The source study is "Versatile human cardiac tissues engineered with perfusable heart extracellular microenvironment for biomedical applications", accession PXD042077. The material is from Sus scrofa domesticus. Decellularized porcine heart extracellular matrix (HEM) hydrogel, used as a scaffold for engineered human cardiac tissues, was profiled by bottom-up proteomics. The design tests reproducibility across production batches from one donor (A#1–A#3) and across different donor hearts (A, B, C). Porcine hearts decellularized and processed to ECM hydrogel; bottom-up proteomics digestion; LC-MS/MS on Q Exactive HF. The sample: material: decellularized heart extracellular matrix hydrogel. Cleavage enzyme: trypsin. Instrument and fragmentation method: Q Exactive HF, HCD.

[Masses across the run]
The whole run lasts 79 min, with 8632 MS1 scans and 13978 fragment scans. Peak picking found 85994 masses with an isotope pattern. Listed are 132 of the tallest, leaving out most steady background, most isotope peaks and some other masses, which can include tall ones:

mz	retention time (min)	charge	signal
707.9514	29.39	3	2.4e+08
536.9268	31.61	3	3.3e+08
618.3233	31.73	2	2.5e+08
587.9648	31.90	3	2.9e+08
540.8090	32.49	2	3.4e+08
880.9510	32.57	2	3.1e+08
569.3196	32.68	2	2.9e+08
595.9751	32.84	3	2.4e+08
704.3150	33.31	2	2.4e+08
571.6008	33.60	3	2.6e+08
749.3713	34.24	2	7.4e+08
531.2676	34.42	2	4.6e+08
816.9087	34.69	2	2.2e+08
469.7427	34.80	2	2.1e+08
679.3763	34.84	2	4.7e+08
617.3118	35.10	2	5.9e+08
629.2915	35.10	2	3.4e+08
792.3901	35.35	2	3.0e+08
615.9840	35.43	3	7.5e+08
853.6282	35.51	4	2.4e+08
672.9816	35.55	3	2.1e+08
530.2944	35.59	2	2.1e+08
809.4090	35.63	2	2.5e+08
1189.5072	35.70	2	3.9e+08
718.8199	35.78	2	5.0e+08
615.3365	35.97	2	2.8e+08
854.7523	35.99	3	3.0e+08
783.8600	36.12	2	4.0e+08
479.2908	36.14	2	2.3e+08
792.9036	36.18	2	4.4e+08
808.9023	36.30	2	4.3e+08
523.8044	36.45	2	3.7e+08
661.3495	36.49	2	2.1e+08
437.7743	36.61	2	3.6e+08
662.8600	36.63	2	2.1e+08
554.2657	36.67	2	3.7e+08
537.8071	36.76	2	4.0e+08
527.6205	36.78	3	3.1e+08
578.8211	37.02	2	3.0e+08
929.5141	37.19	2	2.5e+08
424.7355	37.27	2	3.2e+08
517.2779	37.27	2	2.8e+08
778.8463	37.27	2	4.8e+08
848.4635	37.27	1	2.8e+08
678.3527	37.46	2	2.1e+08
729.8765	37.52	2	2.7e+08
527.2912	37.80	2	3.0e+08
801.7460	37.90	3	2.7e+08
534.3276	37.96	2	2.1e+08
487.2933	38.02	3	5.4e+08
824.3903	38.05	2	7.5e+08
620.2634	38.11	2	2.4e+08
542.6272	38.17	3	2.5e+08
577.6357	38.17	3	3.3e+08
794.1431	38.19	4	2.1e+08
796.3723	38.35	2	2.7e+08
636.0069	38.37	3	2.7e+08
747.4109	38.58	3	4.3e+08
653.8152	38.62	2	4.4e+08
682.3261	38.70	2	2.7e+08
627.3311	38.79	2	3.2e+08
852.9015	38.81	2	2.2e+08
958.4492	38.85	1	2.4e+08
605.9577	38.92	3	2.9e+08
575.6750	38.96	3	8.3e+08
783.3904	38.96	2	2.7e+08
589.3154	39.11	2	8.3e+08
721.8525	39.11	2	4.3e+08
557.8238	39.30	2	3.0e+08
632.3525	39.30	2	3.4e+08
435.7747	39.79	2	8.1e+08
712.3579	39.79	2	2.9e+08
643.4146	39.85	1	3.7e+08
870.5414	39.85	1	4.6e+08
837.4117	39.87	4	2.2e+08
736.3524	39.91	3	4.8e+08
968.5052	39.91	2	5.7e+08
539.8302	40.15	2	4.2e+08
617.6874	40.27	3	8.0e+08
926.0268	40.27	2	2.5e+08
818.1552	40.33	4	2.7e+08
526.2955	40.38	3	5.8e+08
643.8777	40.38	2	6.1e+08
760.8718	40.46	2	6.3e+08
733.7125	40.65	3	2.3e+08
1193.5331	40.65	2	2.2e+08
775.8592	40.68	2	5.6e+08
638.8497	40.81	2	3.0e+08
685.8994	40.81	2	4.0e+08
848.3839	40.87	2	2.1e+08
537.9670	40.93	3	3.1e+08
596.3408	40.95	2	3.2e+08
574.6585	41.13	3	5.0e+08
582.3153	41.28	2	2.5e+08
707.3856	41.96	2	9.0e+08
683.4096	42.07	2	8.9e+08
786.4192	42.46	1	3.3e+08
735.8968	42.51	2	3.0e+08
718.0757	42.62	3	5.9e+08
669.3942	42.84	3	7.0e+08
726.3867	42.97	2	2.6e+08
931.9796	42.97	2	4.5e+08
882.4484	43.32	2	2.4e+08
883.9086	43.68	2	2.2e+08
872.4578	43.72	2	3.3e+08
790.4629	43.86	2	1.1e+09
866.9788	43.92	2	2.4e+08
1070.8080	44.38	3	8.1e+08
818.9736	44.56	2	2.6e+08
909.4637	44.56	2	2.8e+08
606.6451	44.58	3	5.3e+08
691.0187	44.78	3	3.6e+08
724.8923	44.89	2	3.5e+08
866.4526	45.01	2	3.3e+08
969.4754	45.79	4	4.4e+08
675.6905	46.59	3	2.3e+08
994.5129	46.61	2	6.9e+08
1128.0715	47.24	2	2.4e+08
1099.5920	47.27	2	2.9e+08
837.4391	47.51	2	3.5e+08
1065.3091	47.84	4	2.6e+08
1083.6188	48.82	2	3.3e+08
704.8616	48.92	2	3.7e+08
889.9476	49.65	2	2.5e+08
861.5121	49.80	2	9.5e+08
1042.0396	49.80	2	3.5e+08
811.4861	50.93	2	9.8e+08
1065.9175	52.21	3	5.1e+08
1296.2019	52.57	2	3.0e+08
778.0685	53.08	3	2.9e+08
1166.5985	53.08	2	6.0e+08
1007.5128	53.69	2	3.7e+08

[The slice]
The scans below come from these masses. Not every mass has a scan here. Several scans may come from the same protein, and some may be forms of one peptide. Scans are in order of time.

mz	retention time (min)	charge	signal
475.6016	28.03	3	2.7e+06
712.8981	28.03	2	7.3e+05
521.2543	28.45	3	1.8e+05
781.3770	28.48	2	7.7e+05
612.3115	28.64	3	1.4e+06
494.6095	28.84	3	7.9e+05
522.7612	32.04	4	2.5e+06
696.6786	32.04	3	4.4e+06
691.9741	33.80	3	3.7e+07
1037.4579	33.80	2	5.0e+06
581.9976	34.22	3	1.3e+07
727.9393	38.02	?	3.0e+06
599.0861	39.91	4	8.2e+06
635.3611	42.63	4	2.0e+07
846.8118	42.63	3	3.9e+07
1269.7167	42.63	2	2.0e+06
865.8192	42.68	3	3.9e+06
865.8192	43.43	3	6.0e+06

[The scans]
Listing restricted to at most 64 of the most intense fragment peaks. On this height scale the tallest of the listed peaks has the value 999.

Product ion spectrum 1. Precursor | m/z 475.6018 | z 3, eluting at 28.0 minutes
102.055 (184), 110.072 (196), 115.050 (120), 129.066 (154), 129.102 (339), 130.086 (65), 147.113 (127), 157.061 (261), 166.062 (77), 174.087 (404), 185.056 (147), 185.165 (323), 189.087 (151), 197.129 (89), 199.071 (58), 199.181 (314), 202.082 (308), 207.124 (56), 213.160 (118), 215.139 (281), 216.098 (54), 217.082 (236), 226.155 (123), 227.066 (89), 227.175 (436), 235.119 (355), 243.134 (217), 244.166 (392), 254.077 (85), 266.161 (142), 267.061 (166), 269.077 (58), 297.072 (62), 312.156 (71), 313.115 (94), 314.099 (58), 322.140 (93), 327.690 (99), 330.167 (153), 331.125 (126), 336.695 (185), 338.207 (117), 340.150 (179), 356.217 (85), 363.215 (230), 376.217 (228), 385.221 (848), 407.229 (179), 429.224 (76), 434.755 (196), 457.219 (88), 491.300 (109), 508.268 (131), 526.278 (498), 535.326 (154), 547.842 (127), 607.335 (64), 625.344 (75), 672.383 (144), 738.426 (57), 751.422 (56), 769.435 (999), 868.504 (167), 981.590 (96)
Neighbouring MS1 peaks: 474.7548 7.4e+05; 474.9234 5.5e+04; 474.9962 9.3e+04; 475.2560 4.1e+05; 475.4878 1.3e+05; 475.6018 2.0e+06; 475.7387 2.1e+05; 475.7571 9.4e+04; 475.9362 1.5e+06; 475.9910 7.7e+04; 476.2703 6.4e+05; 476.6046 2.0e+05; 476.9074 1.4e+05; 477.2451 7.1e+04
Ranked matches: {"NSEIIVPHKYPK": "99%"}
Protein: Titin (A0A8D0P1X1)
Ions assigned:
m/z 102.055: imm. E
m/z 110.072: imm. H
m/z 129.102: y1-18
m/z 130.086: y1-17
m/z 147.113: y1
m/z 174.087: a2
m/z 185.056: b2-17
m/z 185.165: internal-IV-28
m/z 189.087: internal-SE-28
m/z 197.129: internal-VP
m/z 199.071: internal-SE-18
m/z 199.181: internal-II-28
m/z 202.082: b2
m/z 207.124: internal-PH-28
m/z 213.160: internal-IV
m/z 215.139: internal-EI-28
m/z 217.082: internal-SE
m/z 226.155: y2-18
m/z 227.175: internal-II
m/z 235.119: internal-PH
m/z 243.134: internal-EI
m/z 244.166: y2
m/z 266.161: internal-HK
m/z 312.156: internal-SEI-18
m/z 313.115: b3-18
m/z 314.099: b3-17
m/z 330.167: internal-SEI
m/z 331.125: b3
m/z 336.695: y5^2
m/z 338.207: internal-EII-18
m/z 356.217: internal-EII
m/z 363.215: internal-PHK
m/z 385.221: y6^2
m/z 407.229: y3
m/z 429.224: internal-HKY
m/z 434.755: y7^2
m/z 491.300: y8^2
m/z 526.278: internal-PHKY
m/z 535.326: y4
m/z 547.842: y9^2
m/z 672.383: y5
m/z 769.435: y6
m/z 868.504: y7
m/z 981.590: y8

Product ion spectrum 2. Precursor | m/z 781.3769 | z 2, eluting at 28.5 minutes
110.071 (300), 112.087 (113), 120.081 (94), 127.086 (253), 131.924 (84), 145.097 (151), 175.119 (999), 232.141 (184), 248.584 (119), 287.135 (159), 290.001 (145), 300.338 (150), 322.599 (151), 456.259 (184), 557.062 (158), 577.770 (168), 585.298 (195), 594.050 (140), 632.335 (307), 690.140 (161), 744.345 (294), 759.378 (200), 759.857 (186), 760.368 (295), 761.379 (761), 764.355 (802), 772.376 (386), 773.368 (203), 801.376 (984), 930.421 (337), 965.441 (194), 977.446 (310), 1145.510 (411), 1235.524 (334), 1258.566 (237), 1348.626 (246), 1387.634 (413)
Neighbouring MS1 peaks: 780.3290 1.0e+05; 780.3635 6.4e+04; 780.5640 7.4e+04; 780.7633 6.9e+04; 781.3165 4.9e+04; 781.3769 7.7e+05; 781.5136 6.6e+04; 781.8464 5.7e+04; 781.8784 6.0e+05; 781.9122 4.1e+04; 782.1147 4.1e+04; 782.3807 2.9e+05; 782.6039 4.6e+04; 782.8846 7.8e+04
Ranked matches: {"[Carbamidomethyl]-RLEETDESQLER": "85%", "something unlisted": "15%"}
Protein: Titin (A0A8D0P1X1)
Ions assigned:
m/z 112.087: imm. R-17
m/z 175.119: y1
m/z 287.135: y2-17
m/z 456.259: b3
m/z 585.298: b4
m/z 632.335: y5
m/z 744.345: y6-17
m/z 761.379: y6
m/z 772.376: parent-18^2
m/z 801.376: b6
m/z 930.421: b7
m/z 977.446: y8
m/z 1145.510: b9
m/z 1235.524: y10
m/z 1348.626: y11
m/z 1387.634: b11

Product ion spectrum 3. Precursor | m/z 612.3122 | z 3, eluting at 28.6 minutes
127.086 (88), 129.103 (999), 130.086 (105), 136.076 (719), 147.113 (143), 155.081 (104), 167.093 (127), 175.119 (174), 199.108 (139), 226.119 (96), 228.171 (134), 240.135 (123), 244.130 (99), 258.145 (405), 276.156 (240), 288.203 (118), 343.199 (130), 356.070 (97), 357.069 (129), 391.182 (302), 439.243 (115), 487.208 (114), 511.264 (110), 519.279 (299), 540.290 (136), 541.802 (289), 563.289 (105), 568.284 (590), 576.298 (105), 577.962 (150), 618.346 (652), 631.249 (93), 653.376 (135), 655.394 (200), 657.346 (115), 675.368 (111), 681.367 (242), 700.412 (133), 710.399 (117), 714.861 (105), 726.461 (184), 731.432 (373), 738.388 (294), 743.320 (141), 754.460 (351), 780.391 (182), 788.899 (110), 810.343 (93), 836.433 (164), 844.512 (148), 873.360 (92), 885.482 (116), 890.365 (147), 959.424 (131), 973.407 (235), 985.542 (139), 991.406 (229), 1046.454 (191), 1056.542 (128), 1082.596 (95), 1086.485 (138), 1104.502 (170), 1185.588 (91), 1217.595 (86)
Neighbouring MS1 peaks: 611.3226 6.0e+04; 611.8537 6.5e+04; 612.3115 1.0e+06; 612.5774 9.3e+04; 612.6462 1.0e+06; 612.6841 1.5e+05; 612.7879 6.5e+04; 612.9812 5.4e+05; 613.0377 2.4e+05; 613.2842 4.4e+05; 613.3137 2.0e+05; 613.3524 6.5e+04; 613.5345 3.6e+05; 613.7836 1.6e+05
Ranked matches: {"YGTDH[Carbamidomethyl]TSATLIVKDEK": "45%", "[Carbamidomethyl]-YGTDHTSATLIVKDEK": "25%", "something unlisted": "30%"}
The peaks do not settle the modification site.
Protein: Titin (A0A8D0P1X1), if the peptide is right
Ions assigned, assuming the first:
m/z 129.103: y1-18
m/z 130.086: y1-17
m/z 136.076: imm. Y
m/z 147.113: y1
m/z 258.145: y2-18
m/z 276.156: y2
m/z 343.199: internal-VKD
m/z 391.182: y3
m/z 487.208: b9-18^2
m/z 519.279: y4
m/z 618.346: y5
m/z 631.249: b5
m/z 731.432: y6
m/z 780.391: b14^2
m/z 836.433: y15^2
m/z 844.512: y7
m/z 890.365: b8
m/z 973.407: b9-18
m/z 991.406: b9
m/z 1086.485: b10-18
m/z 1104.502: b10
m/z 1217.595: b11

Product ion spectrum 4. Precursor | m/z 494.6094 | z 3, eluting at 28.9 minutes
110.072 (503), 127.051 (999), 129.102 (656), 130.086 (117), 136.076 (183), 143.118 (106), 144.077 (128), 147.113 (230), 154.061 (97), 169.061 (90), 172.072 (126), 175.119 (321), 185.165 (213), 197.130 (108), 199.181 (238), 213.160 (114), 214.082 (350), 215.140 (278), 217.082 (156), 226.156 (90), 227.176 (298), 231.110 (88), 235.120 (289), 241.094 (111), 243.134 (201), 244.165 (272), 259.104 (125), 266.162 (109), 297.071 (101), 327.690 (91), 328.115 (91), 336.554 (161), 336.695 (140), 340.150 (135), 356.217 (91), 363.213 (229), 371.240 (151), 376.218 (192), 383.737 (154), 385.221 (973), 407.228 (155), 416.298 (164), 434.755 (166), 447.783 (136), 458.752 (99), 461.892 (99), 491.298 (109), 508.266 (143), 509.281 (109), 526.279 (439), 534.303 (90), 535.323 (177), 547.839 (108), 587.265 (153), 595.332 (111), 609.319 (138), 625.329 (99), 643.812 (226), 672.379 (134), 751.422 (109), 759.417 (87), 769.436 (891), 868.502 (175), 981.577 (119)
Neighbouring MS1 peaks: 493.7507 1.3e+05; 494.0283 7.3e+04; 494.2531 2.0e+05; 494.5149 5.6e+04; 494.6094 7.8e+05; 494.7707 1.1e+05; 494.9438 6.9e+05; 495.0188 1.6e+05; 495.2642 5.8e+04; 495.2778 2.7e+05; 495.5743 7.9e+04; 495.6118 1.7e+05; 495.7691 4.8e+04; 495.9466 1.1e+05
Against scan 1, this peptide measures about 57.02 Da heavier. Shared peaks include that scan's y5^2, y6, y6^2, y7, y7^2, y8, y8^2 and y9^2. Moved by the same mass: that scan's b2 to 259.104.
Ranked matches: {"[Carbamidomethyl]-NSEIIVPHKYPK": "90%"}
Protein: Titin (A0A8D0P1X1)
Ions assigned:
m/z 110.072: imm. H
m/z 129.102: y1-18
m/z 130.086: y1-17
m/z 136.076: imm. Y
m/z 144.077: a1
m/z 147.113: y1
m/z 172.072: b1
m/z 226.156: y2-18
m/z 231.110: a2
m/z 241.094: b2-18
m/z 244.165: y2
m/z 259.104: b2
m/z 336.695: y5^2
m/z 356.217: internal-EII
m/z 363.213: internal-PHK
m/z 385.221: y6^2
m/z 407.228: y3
m/z 434.755: y7^2
m/z 491.298: y8^2
m/z 526.279: internal-PHKY
m/z 535.323: y4
m/z 547.839: y9^2
m/z 672.379: y5
m/z 769.436: y6
m/z 868.502: y7
m/z 981.577: y8

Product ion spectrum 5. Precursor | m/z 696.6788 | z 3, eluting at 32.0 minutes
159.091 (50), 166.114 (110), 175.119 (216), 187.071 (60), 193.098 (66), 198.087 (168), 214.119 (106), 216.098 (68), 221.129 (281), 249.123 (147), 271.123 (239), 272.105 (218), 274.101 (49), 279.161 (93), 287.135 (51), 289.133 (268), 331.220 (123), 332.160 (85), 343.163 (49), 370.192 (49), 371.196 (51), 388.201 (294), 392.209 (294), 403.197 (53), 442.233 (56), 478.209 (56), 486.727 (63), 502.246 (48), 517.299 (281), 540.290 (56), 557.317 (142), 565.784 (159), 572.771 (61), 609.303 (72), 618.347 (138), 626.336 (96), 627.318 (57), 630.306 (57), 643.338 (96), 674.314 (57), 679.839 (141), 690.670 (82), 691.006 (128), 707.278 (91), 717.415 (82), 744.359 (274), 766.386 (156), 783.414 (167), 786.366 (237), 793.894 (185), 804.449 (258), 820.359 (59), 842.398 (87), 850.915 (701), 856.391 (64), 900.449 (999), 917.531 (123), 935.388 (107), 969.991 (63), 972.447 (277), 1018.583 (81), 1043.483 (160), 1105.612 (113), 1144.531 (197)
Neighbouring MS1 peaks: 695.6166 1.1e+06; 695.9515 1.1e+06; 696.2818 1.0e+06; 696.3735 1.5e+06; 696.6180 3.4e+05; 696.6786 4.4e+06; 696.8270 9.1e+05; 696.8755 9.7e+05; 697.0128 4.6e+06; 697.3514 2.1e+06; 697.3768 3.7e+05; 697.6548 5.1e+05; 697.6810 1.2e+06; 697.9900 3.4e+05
Ranked matches: {"C[Carbamidomethyl]KVNVEVEFAEPEPERR": "99%"}
Protein: Titin (A0A8D0P1X1)
Ions assigned:
m/z 166.114: y2^2
m/z 175.119: y1
m/z 214.119: internal-VN
m/z 271.123: b2-18
m/z 272.105: b2-17
m/z 279.161: y4^2
m/z 289.133: b2
m/z 331.220: y2
m/z 343.163: internal-NVE
m/z 370.192: b3-18
m/z 388.201: b3
m/z 392.209: y6^2
m/z 442.233: internal-VNVE
m/z 502.246: b4
m/z 540.290: y4-17
m/z 557.317: y4
m/z 565.784: y9^2
m/z 609.303: internal-PEPER
m/z 630.306: y10^2
m/z 643.338: y16^3
m/z 679.839: y11^2
m/z 690.670: parent-18^3
m/z 691.006: parent-17^3
m/z 744.359: y12^2
m/z 766.386: y6-17
m/z 783.414: y6
m/z 793.894: y13^2
m/z 842.398: y14-17^2
m/z 850.915: y14^2
m/z 900.449: y15^2

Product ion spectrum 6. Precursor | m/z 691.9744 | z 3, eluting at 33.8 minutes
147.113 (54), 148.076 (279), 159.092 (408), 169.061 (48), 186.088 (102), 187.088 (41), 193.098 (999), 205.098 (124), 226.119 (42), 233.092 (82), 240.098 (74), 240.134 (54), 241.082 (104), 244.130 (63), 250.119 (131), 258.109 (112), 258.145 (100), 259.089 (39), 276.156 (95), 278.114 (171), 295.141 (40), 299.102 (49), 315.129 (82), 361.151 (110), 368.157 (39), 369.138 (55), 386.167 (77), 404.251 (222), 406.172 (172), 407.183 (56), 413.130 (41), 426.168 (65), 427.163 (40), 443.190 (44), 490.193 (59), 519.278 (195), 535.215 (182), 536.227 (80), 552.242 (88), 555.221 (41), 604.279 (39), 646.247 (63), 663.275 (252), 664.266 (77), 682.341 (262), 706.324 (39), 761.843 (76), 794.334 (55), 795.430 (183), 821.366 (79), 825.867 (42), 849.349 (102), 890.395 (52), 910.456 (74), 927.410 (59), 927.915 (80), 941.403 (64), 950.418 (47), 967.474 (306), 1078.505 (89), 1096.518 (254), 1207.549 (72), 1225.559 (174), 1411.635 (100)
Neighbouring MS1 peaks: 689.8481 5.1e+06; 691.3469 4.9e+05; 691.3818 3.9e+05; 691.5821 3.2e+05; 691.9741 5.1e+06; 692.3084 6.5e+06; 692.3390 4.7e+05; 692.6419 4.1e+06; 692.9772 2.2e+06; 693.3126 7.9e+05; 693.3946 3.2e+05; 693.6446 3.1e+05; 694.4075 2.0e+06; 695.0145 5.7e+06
Ranked matches: {"[Carbamidomethyl]-YGQEQWEEGDLYDKEK": "90%"}
Protein: Titin (A0A8D0P1X1)
Ions assigned:
m/z 147.113: y1
m/z 159.092: imm. W
m/z 186.088: internal-GQ
m/z 193.098: a1
m/z 240.098: internal-QE-18
m/z 244.130: internal-DK
m/z 250.119: a2
m/z 258.109: internal-QE
m/z 258.145: y2-18
m/z 276.156: y2
m/z 278.114: b2
m/z 315.129: internal-GQE
m/z 368.157: internal-QEQ-18
m/z 386.167: internal-QEQ
m/z 404.251: y3
m/z 406.172: b3
m/z 443.190: internal-GQEQ
m/z 519.278: y4
m/z 535.215: b4
m/z 604.279: y10-18^2
m/z 646.247: b5-17
m/z 663.275: b5
m/z 682.341: y5
m/z 706.324: y11^2
m/z 761.843: y12-17^2
m/z 795.430: y6
m/z 825.867: y13-18^2
m/z 849.349: b6
m/z 890.395: y14-17^2
m/z 910.456: y7
m/z 927.410: y15^2
m/z 927.915: y15^2 isotope
m/z 967.474: y8
m/z 1078.505: y9-18
m/z 1096.518: y9
m/z 1207.549: y10-18
m/z 1225.559: y10
m/z 1411.635: y11

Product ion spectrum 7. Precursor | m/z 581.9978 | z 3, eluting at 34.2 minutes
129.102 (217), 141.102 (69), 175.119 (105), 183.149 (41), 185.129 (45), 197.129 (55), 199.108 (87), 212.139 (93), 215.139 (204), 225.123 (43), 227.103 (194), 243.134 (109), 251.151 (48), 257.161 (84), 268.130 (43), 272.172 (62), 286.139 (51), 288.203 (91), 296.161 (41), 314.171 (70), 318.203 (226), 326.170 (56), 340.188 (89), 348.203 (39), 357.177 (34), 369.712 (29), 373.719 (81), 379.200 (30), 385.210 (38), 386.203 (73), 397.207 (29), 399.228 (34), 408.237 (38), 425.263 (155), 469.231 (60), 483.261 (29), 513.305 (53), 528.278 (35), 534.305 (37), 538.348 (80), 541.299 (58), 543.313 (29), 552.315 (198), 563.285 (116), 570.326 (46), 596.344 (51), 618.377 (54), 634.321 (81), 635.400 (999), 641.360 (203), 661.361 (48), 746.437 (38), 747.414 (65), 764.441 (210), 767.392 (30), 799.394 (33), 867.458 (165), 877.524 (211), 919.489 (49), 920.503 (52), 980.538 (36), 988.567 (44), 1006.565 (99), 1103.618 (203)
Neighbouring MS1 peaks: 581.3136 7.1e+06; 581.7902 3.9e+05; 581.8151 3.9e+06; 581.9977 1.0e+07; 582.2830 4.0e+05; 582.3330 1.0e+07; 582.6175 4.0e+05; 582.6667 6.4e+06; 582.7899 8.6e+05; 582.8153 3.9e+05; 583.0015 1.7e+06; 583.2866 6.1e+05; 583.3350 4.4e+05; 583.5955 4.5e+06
Ranked matches: {"[Carbamidomethyl]-AKEIAAPELEPLHLR": "75%", "something unlisted": "25%"}
Protein: Titin (A0A8D0P1X1), if the peptide is right
Ions assigned:
m/z 175.119: y1
m/z 185.129: internal-IA
m/z 199.108: internal-PE-28
m/z 215.139: internal-EI-28
m/z 225.123: internal-EI-18
m/z 227.103: internal-PE
m/z 243.134: internal-EI
m/z 251.151: internal-LH
m/z 257.161: b2
m/z 288.203: y2
m/z 296.161: internal-EIA-18
m/z 314.171: internal-EIA
m/z 318.203: y5^2
m/z 340.188: internal-PEL
m/z 348.203: internal-PLH
m/z 369.712: b7^2
m/z 373.719: y6-18^2
m/z 385.210: internal-EIAA
m/z 386.203: b3
m/z 408.237: y3-17
m/z 425.263: y3
m/z 469.231: internal-PELE
m/z 538.348: y4
m/z 543.313: y9-18^2
m/z 552.315: y9^2
m/z 570.326: b5
m/z 618.377: y5-17
m/z 635.400: y5
m/z 641.360: b6
m/z 746.437: y6-18
m/z 747.414: y6-17
m/z 764.441: y6
m/z 867.458: b8
m/z 877.524: y7
m/z 980.538: b9
m/z 988.567: y8-18
m/z 1006.565: y8
m/z 1103.618: y9

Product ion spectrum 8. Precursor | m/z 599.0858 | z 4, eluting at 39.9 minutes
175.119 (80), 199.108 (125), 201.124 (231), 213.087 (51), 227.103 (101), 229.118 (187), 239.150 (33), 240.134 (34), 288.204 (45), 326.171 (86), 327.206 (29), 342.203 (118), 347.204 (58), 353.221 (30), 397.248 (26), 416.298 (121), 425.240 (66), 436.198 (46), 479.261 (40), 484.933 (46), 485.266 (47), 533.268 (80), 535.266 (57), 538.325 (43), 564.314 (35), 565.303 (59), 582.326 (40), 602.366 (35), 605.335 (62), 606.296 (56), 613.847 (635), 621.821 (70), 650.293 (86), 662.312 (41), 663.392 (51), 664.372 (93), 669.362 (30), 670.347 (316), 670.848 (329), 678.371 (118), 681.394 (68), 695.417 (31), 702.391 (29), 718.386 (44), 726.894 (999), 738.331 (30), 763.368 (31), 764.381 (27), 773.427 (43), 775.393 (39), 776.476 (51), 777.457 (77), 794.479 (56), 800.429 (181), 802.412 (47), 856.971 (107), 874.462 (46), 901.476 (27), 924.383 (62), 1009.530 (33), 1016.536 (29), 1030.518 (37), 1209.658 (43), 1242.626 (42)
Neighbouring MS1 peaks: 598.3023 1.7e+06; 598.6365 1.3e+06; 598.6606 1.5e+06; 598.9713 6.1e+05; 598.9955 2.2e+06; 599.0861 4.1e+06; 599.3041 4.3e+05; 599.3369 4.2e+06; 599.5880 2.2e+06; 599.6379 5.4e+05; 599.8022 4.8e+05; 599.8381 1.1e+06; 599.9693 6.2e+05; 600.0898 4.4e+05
Ranked matches: {"QKPDIVLFPEPVRVLEGETAR": "99%"}
Protein: Titin (A0A8D0P1X1)
Ions assigned:
m/z 175.119: y1
m/z 199.108: internal-PE-28
m/z 213.087: internal-PD
m/z 227.103: internal-PE
m/z 239.150: b2-18
m/z 240.134: b2-17
m/z 326.171: internal-PDI
m/z 347.204: y3
m/z 425.240: internal-PDIV
m/z 484.933: y13^3
m/z 485.266: y13^3 isotope
m/z 533.268: y5
m/z 538.325: internal-PDIVL
m/z 564.314: b5-18
m/z 565.303: b5-17
m/z 582.326: b5
m/z 605.335: y11-17^2
m/z 613.847: y11^2
m/z 662.312: y6
m/z 664.372: b6-17
m/z 669.362: y12-18^2
m/z 678.371: y12^2
m/z 681.394: b6
m/z 718.386: y13-17^2
m/z 726.894: y13^2
m/z 775.393: y7
m/z 777.457: b7-17
m/z 794.479: b7
m/z 800.429: y14^2
m/z 856.971: y15^2
m/z 874.462: y8
m/z 1209.658: y11-17
Likely co-fragmented peptide: DILHPPEVELDVTC[Carbamidomethyl]R, 3+, precursor 598.30. Ions: b2 229.118, b3 342.203, y3 436.198, b4 479.261, y4 535.266, y5 650.293, b7 802.412, b8 901.476, b9 1030.518

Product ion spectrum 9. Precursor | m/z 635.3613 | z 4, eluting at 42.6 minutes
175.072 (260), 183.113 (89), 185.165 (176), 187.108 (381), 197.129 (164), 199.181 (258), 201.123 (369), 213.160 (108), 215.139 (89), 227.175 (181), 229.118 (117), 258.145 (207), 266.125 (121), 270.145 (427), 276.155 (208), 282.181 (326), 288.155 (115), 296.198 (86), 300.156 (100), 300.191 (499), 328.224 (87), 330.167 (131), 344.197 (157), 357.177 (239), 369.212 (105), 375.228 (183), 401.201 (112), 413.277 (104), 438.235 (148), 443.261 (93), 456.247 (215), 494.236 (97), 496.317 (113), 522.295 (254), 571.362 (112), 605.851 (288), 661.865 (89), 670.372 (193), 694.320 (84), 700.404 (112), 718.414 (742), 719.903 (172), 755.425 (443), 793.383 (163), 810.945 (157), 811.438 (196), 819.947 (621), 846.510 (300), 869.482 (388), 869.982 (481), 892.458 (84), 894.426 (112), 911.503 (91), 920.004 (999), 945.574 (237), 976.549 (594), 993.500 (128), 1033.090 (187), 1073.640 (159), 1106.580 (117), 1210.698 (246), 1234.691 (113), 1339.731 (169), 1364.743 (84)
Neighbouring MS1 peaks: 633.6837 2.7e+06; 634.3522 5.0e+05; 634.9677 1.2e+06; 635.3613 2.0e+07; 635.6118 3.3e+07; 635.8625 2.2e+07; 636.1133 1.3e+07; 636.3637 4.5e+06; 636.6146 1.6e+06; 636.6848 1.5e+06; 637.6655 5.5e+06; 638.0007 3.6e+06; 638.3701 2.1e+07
Ranked matches: {"SSISVILTVEAVEHQVKPVFVEK": "99%"}
Protein: Titin (A0A8D0P1X1)
Ions assigned:
m/z 175.072: b2
m/z 183.113: internal-SI-18
m/z 185.165: internal-VI-28
m/z 187.108: internal-SV
m/z 197.129: internal-PV
m/z 199.181: internal-IL-28
m/z 201.123: internal-SI
m/z 213.160: internal-VI
m/z 215.139: internal-LT
m/z 227.175: internal-IL
m/z 229.118: internal-VE
m/z 258.145: y2-18
m/z 266.125: internal-HQ
m/z 270.145: b3-18
m/z 276.155: y2
m/z 282.181: internal-ISV-18
m/z 288.155: b3
m/z 300.156: internal-VEA
m/z 300.191: internal-ISV
m/z 328.224: internal-ILT
m/z 330.167: internal-TVE
m/z 344.197: internal-PVF
m/z 357.177: b4-18
m/z 375.228: y3
m/z 401.201: internal-TVEA
m/z 413.277: internal-ISVI
m/z 456.247: b5-18
m/z 494.236: internal-VEHQ
m/z 522.295: y4
m/z 605.851: y10^2
m/z 661.865: y11-17^2
m/z 670.372: y11^2
m/z 700.404: y6-18
m/z 718.414: y6
m/z 719.903: y12^2
m/z 755.425: y13^2
m/z 810.945: y14-18^2
m/z 811.438: y14-17^2
m/z 819.947: y14^2
m/z 846.510: y7
m/z 869.482: y15^2
m/z 869.982: y15^2 isotope
m/z 920.004: y16^2
m/z 945.574: y8
m/z 976.549: y17^2
m/z 1033.090: y18^2
m/z 1073.640: y9
m/z 1210.698: y10
m/z 1339.731: y11

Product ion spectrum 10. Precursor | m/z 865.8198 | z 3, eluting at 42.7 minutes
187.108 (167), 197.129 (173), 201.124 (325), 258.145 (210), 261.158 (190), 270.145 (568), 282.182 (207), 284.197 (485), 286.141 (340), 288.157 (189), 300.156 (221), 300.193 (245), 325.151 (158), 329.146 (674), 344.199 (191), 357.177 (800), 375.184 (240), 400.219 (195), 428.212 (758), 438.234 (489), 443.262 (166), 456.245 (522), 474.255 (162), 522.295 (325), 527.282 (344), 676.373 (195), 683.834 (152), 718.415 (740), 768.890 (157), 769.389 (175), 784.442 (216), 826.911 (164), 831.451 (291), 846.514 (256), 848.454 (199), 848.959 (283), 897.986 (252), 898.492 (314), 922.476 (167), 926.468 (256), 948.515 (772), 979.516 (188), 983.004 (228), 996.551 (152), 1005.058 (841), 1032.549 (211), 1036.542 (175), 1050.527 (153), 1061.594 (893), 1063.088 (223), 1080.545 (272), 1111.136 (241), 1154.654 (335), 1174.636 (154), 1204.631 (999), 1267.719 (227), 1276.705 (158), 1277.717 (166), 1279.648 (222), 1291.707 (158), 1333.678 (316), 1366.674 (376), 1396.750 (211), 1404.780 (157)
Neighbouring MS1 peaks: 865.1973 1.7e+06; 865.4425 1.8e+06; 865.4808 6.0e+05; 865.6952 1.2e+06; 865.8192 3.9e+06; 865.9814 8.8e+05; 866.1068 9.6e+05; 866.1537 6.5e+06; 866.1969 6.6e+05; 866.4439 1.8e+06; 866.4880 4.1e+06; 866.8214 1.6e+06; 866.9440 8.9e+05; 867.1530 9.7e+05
Compared with scan 9, this peptide measures about 57.02 Da heavier. The peaks in common include scan 9's b3, y4, y6 and y7. Shifted by that mass, divided by the ion's charge: that scan's y10 to 1267.719, y11 to 1396.750, y14^2 to 848.454, y15^2 to 897.986, y16^2 to 948.515.
Ranked matches: {"SSISVILTVEAVEH[Carbamidomethyl]QVKPVFVEK": "70%", "something unlisted": "30%"}
Protein: Titin (A0A8D0P1X1), if the peptide is right
Ions assigned:
m/z 187.108: internal-SV
m/z 197.129: internal-PV
m/z 201.124: internal-SI
m/z 258.145: y2-18
m/z 270.145: b3-18
m/z 282.182: internal-ISV-18
m/z 288.157: b3
m/z 300.156: internal-VEA
m/z 300.193: internal-ISV
m/z 344.199: internal-PVF
m/z 357.177: b4-18
m/z 375.184: b4
m/z 456.245: b5-18
m/z 474.255: b5
m/z 522.295: y4
m/z 718.415: y6
m/z 846.514: y7
m/z 848.454: y14^2
m/z 848.959: y14^2 isotope
m/z 897.986: y15^2
m/z 898.492: y15^2 isotope
m/z 948.515: y16^2
m/z 979.516: b18-17^2
m/z 996.551: y17-17^2
m/z 1005.058: y17^2
m/z 1061.594: y18^2
m/z 1111.136: b20^2
m/z 1154.654: y20^2
m/z 1267.719: y10
m/z 1396.750: y11

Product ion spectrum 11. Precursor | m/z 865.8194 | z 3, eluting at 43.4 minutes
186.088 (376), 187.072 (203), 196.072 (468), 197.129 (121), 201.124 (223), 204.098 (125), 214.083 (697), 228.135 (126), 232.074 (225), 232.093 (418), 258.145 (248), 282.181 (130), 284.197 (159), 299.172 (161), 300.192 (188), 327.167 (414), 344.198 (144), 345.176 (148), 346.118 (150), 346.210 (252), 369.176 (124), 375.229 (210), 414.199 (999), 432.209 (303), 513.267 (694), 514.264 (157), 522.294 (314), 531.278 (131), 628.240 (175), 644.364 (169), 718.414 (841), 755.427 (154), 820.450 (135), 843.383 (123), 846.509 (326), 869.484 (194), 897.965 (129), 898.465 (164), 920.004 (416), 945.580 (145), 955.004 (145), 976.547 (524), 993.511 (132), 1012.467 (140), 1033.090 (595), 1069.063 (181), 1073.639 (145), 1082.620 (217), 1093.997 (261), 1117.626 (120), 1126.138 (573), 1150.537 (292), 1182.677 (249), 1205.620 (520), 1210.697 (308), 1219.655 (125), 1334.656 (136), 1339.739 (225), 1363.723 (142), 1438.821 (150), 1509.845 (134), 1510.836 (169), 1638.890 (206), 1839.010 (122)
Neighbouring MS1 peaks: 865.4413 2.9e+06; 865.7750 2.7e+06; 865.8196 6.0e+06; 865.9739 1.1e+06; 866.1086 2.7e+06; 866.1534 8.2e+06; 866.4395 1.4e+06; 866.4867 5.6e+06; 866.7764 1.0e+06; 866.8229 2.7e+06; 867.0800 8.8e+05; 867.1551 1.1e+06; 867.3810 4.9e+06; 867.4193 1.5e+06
Relative to scan 9, this peptide measures about 57.02 Da heavier. The peaks in common include that scan's y9, y10, y11, y13^2, y15^2, y16^2, y17^2 and y18^2. Shifted by that mass: scan 9's b2 to 232.093, b3 to 345.176.
Ranked matches: {"[Carbamidomethyl]-SSISVILTVEAVEHQVKPVFVEK": "70%", "something unlisted": "30%"}
Protein: Titin (A0A8D0P1X1), if the peptide is right
Ions assigned:
m/z 197.129: internal-PV
m/z 201.124: internal-SI
m/z 204.098: a2
m/z 214.083: b2-18
m/z 228.135: internal-QV
m/z 232.093: b2
m/z 258.145: y2-18
m/z 282.181: internal-ISV-18
m/z 300.192: internal-ISV
m/z 327.167: b3-18
m/z 344.198: internal-PVF
m/z 345.176: b3
m/z 375.229: y3
m/z 414.199: b4-18
m/z 432.209: b4
m/z 513.267: b5-18
m/z 522.294: y4
m/z 531.278: b5
m/z 644.364: b6
m/z 718.414: y6
m/z 755.427: y13^2
m/z 846.509: y7
m/z 869.484: y15^2
m/z 920.004: y16^2
m/z 945.580: y8
m/z 976.547: y17^2
m/z 1033.090: y18^2
m/z 1073.639: y9
m/z 1082.620: y19^2
m/z 1117.626: y20-17^2
m/z 1126.138: y20^2
m/z 1182.677: y21^2
m/z 1210.697: y10
m/z 1339.739: y11
m/z 1438.821: y12
m/z 1509.845: y13
m/z 1510.836: y13 isotope
m/z 1638.890: y14
m/z 1839.010: y16

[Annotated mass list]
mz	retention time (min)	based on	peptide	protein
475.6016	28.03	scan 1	NSEIIVPHKYPK	Titin (A0A8D0P1X1)
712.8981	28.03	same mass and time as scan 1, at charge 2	NSEIIVPHKYPK	Titin (A0A8D0P1X1)
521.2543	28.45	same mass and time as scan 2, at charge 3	[Carbamidomethyl]-RLEETDESQLER	Titin (A0A8D0P1X1)
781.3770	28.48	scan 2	[Carbamidomethyl]-RLEETDESQLER	Titin (A0A8D0P1X1)
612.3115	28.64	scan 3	YGTDH[Carbamidomethyl]TSATLIVKDEK (only a guess)	Titin (A0A8D0P1X1), if the peptide is right
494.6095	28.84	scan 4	[Carbamidomethyl]-NSEIIVPHKYPK	Titin (A0A8D0P1X1)
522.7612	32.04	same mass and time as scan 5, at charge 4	C[Carbamidomethyl]KVNVEVEFAEPEPERR	Titin (A0A8D0P1X1)
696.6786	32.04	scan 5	C[Carbamidomethyl]KVNVEVEFAEPEPERR	Titin (A0A8D0P1X1)
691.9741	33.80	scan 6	[Carbamidomethyl]-YGQEQWEEGDLYDKEK	Titin (A0A8D0P1X1)
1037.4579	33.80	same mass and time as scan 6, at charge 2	[Carbamidomethyl]-YGQEQWEEGDLYDKEK	Titin (A0A8D0P1X1)
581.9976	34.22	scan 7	[Carbamidomethyl]-AKEIAAPELEPLHLR (uncertain)	Titin (A0A8D0P1X1), if the peptide is right
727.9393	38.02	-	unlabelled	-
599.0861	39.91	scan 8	QKPDIVLFPEPVRVLEGETAR	Titin (A0A8D0P1X1)
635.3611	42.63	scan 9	SSISVILTVEAVEHQVKPVFVEK	Titin (A0A8D0P1X1)
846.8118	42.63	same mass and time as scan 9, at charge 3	SSISVILTVEAVEHQVKPVFVEK	Titin (A0A8D0P1X1)
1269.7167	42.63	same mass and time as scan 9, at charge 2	SSISVILTVEAVEHQVKPVFVEK	Titin (A0A8D0P1X1)
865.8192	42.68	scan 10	SSISVILTVEAVEH[Carbamidomethyl]QVKPVFVEK (uncertain)	Titin (A0A8D0P1X1), if the peptide is right
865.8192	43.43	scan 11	[Carbamidomethyl]-SSISVILTVEAVEHQVKPVFVEK (uncertain)	Titin (A0A8D0P1X1), if the peptide is right

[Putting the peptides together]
- Scans 1, 2, 4, 5, 6, 8 and 9: 6 peptides of Titin (A0A8D0P1X1). These scans cover residues 1392-1403, 1489-1511, 1542-1553, 1593-1609, 1634-1649 and 1789-1809 of its 27034 residues. Scans 3, 7, 10 and 11 may belong here too.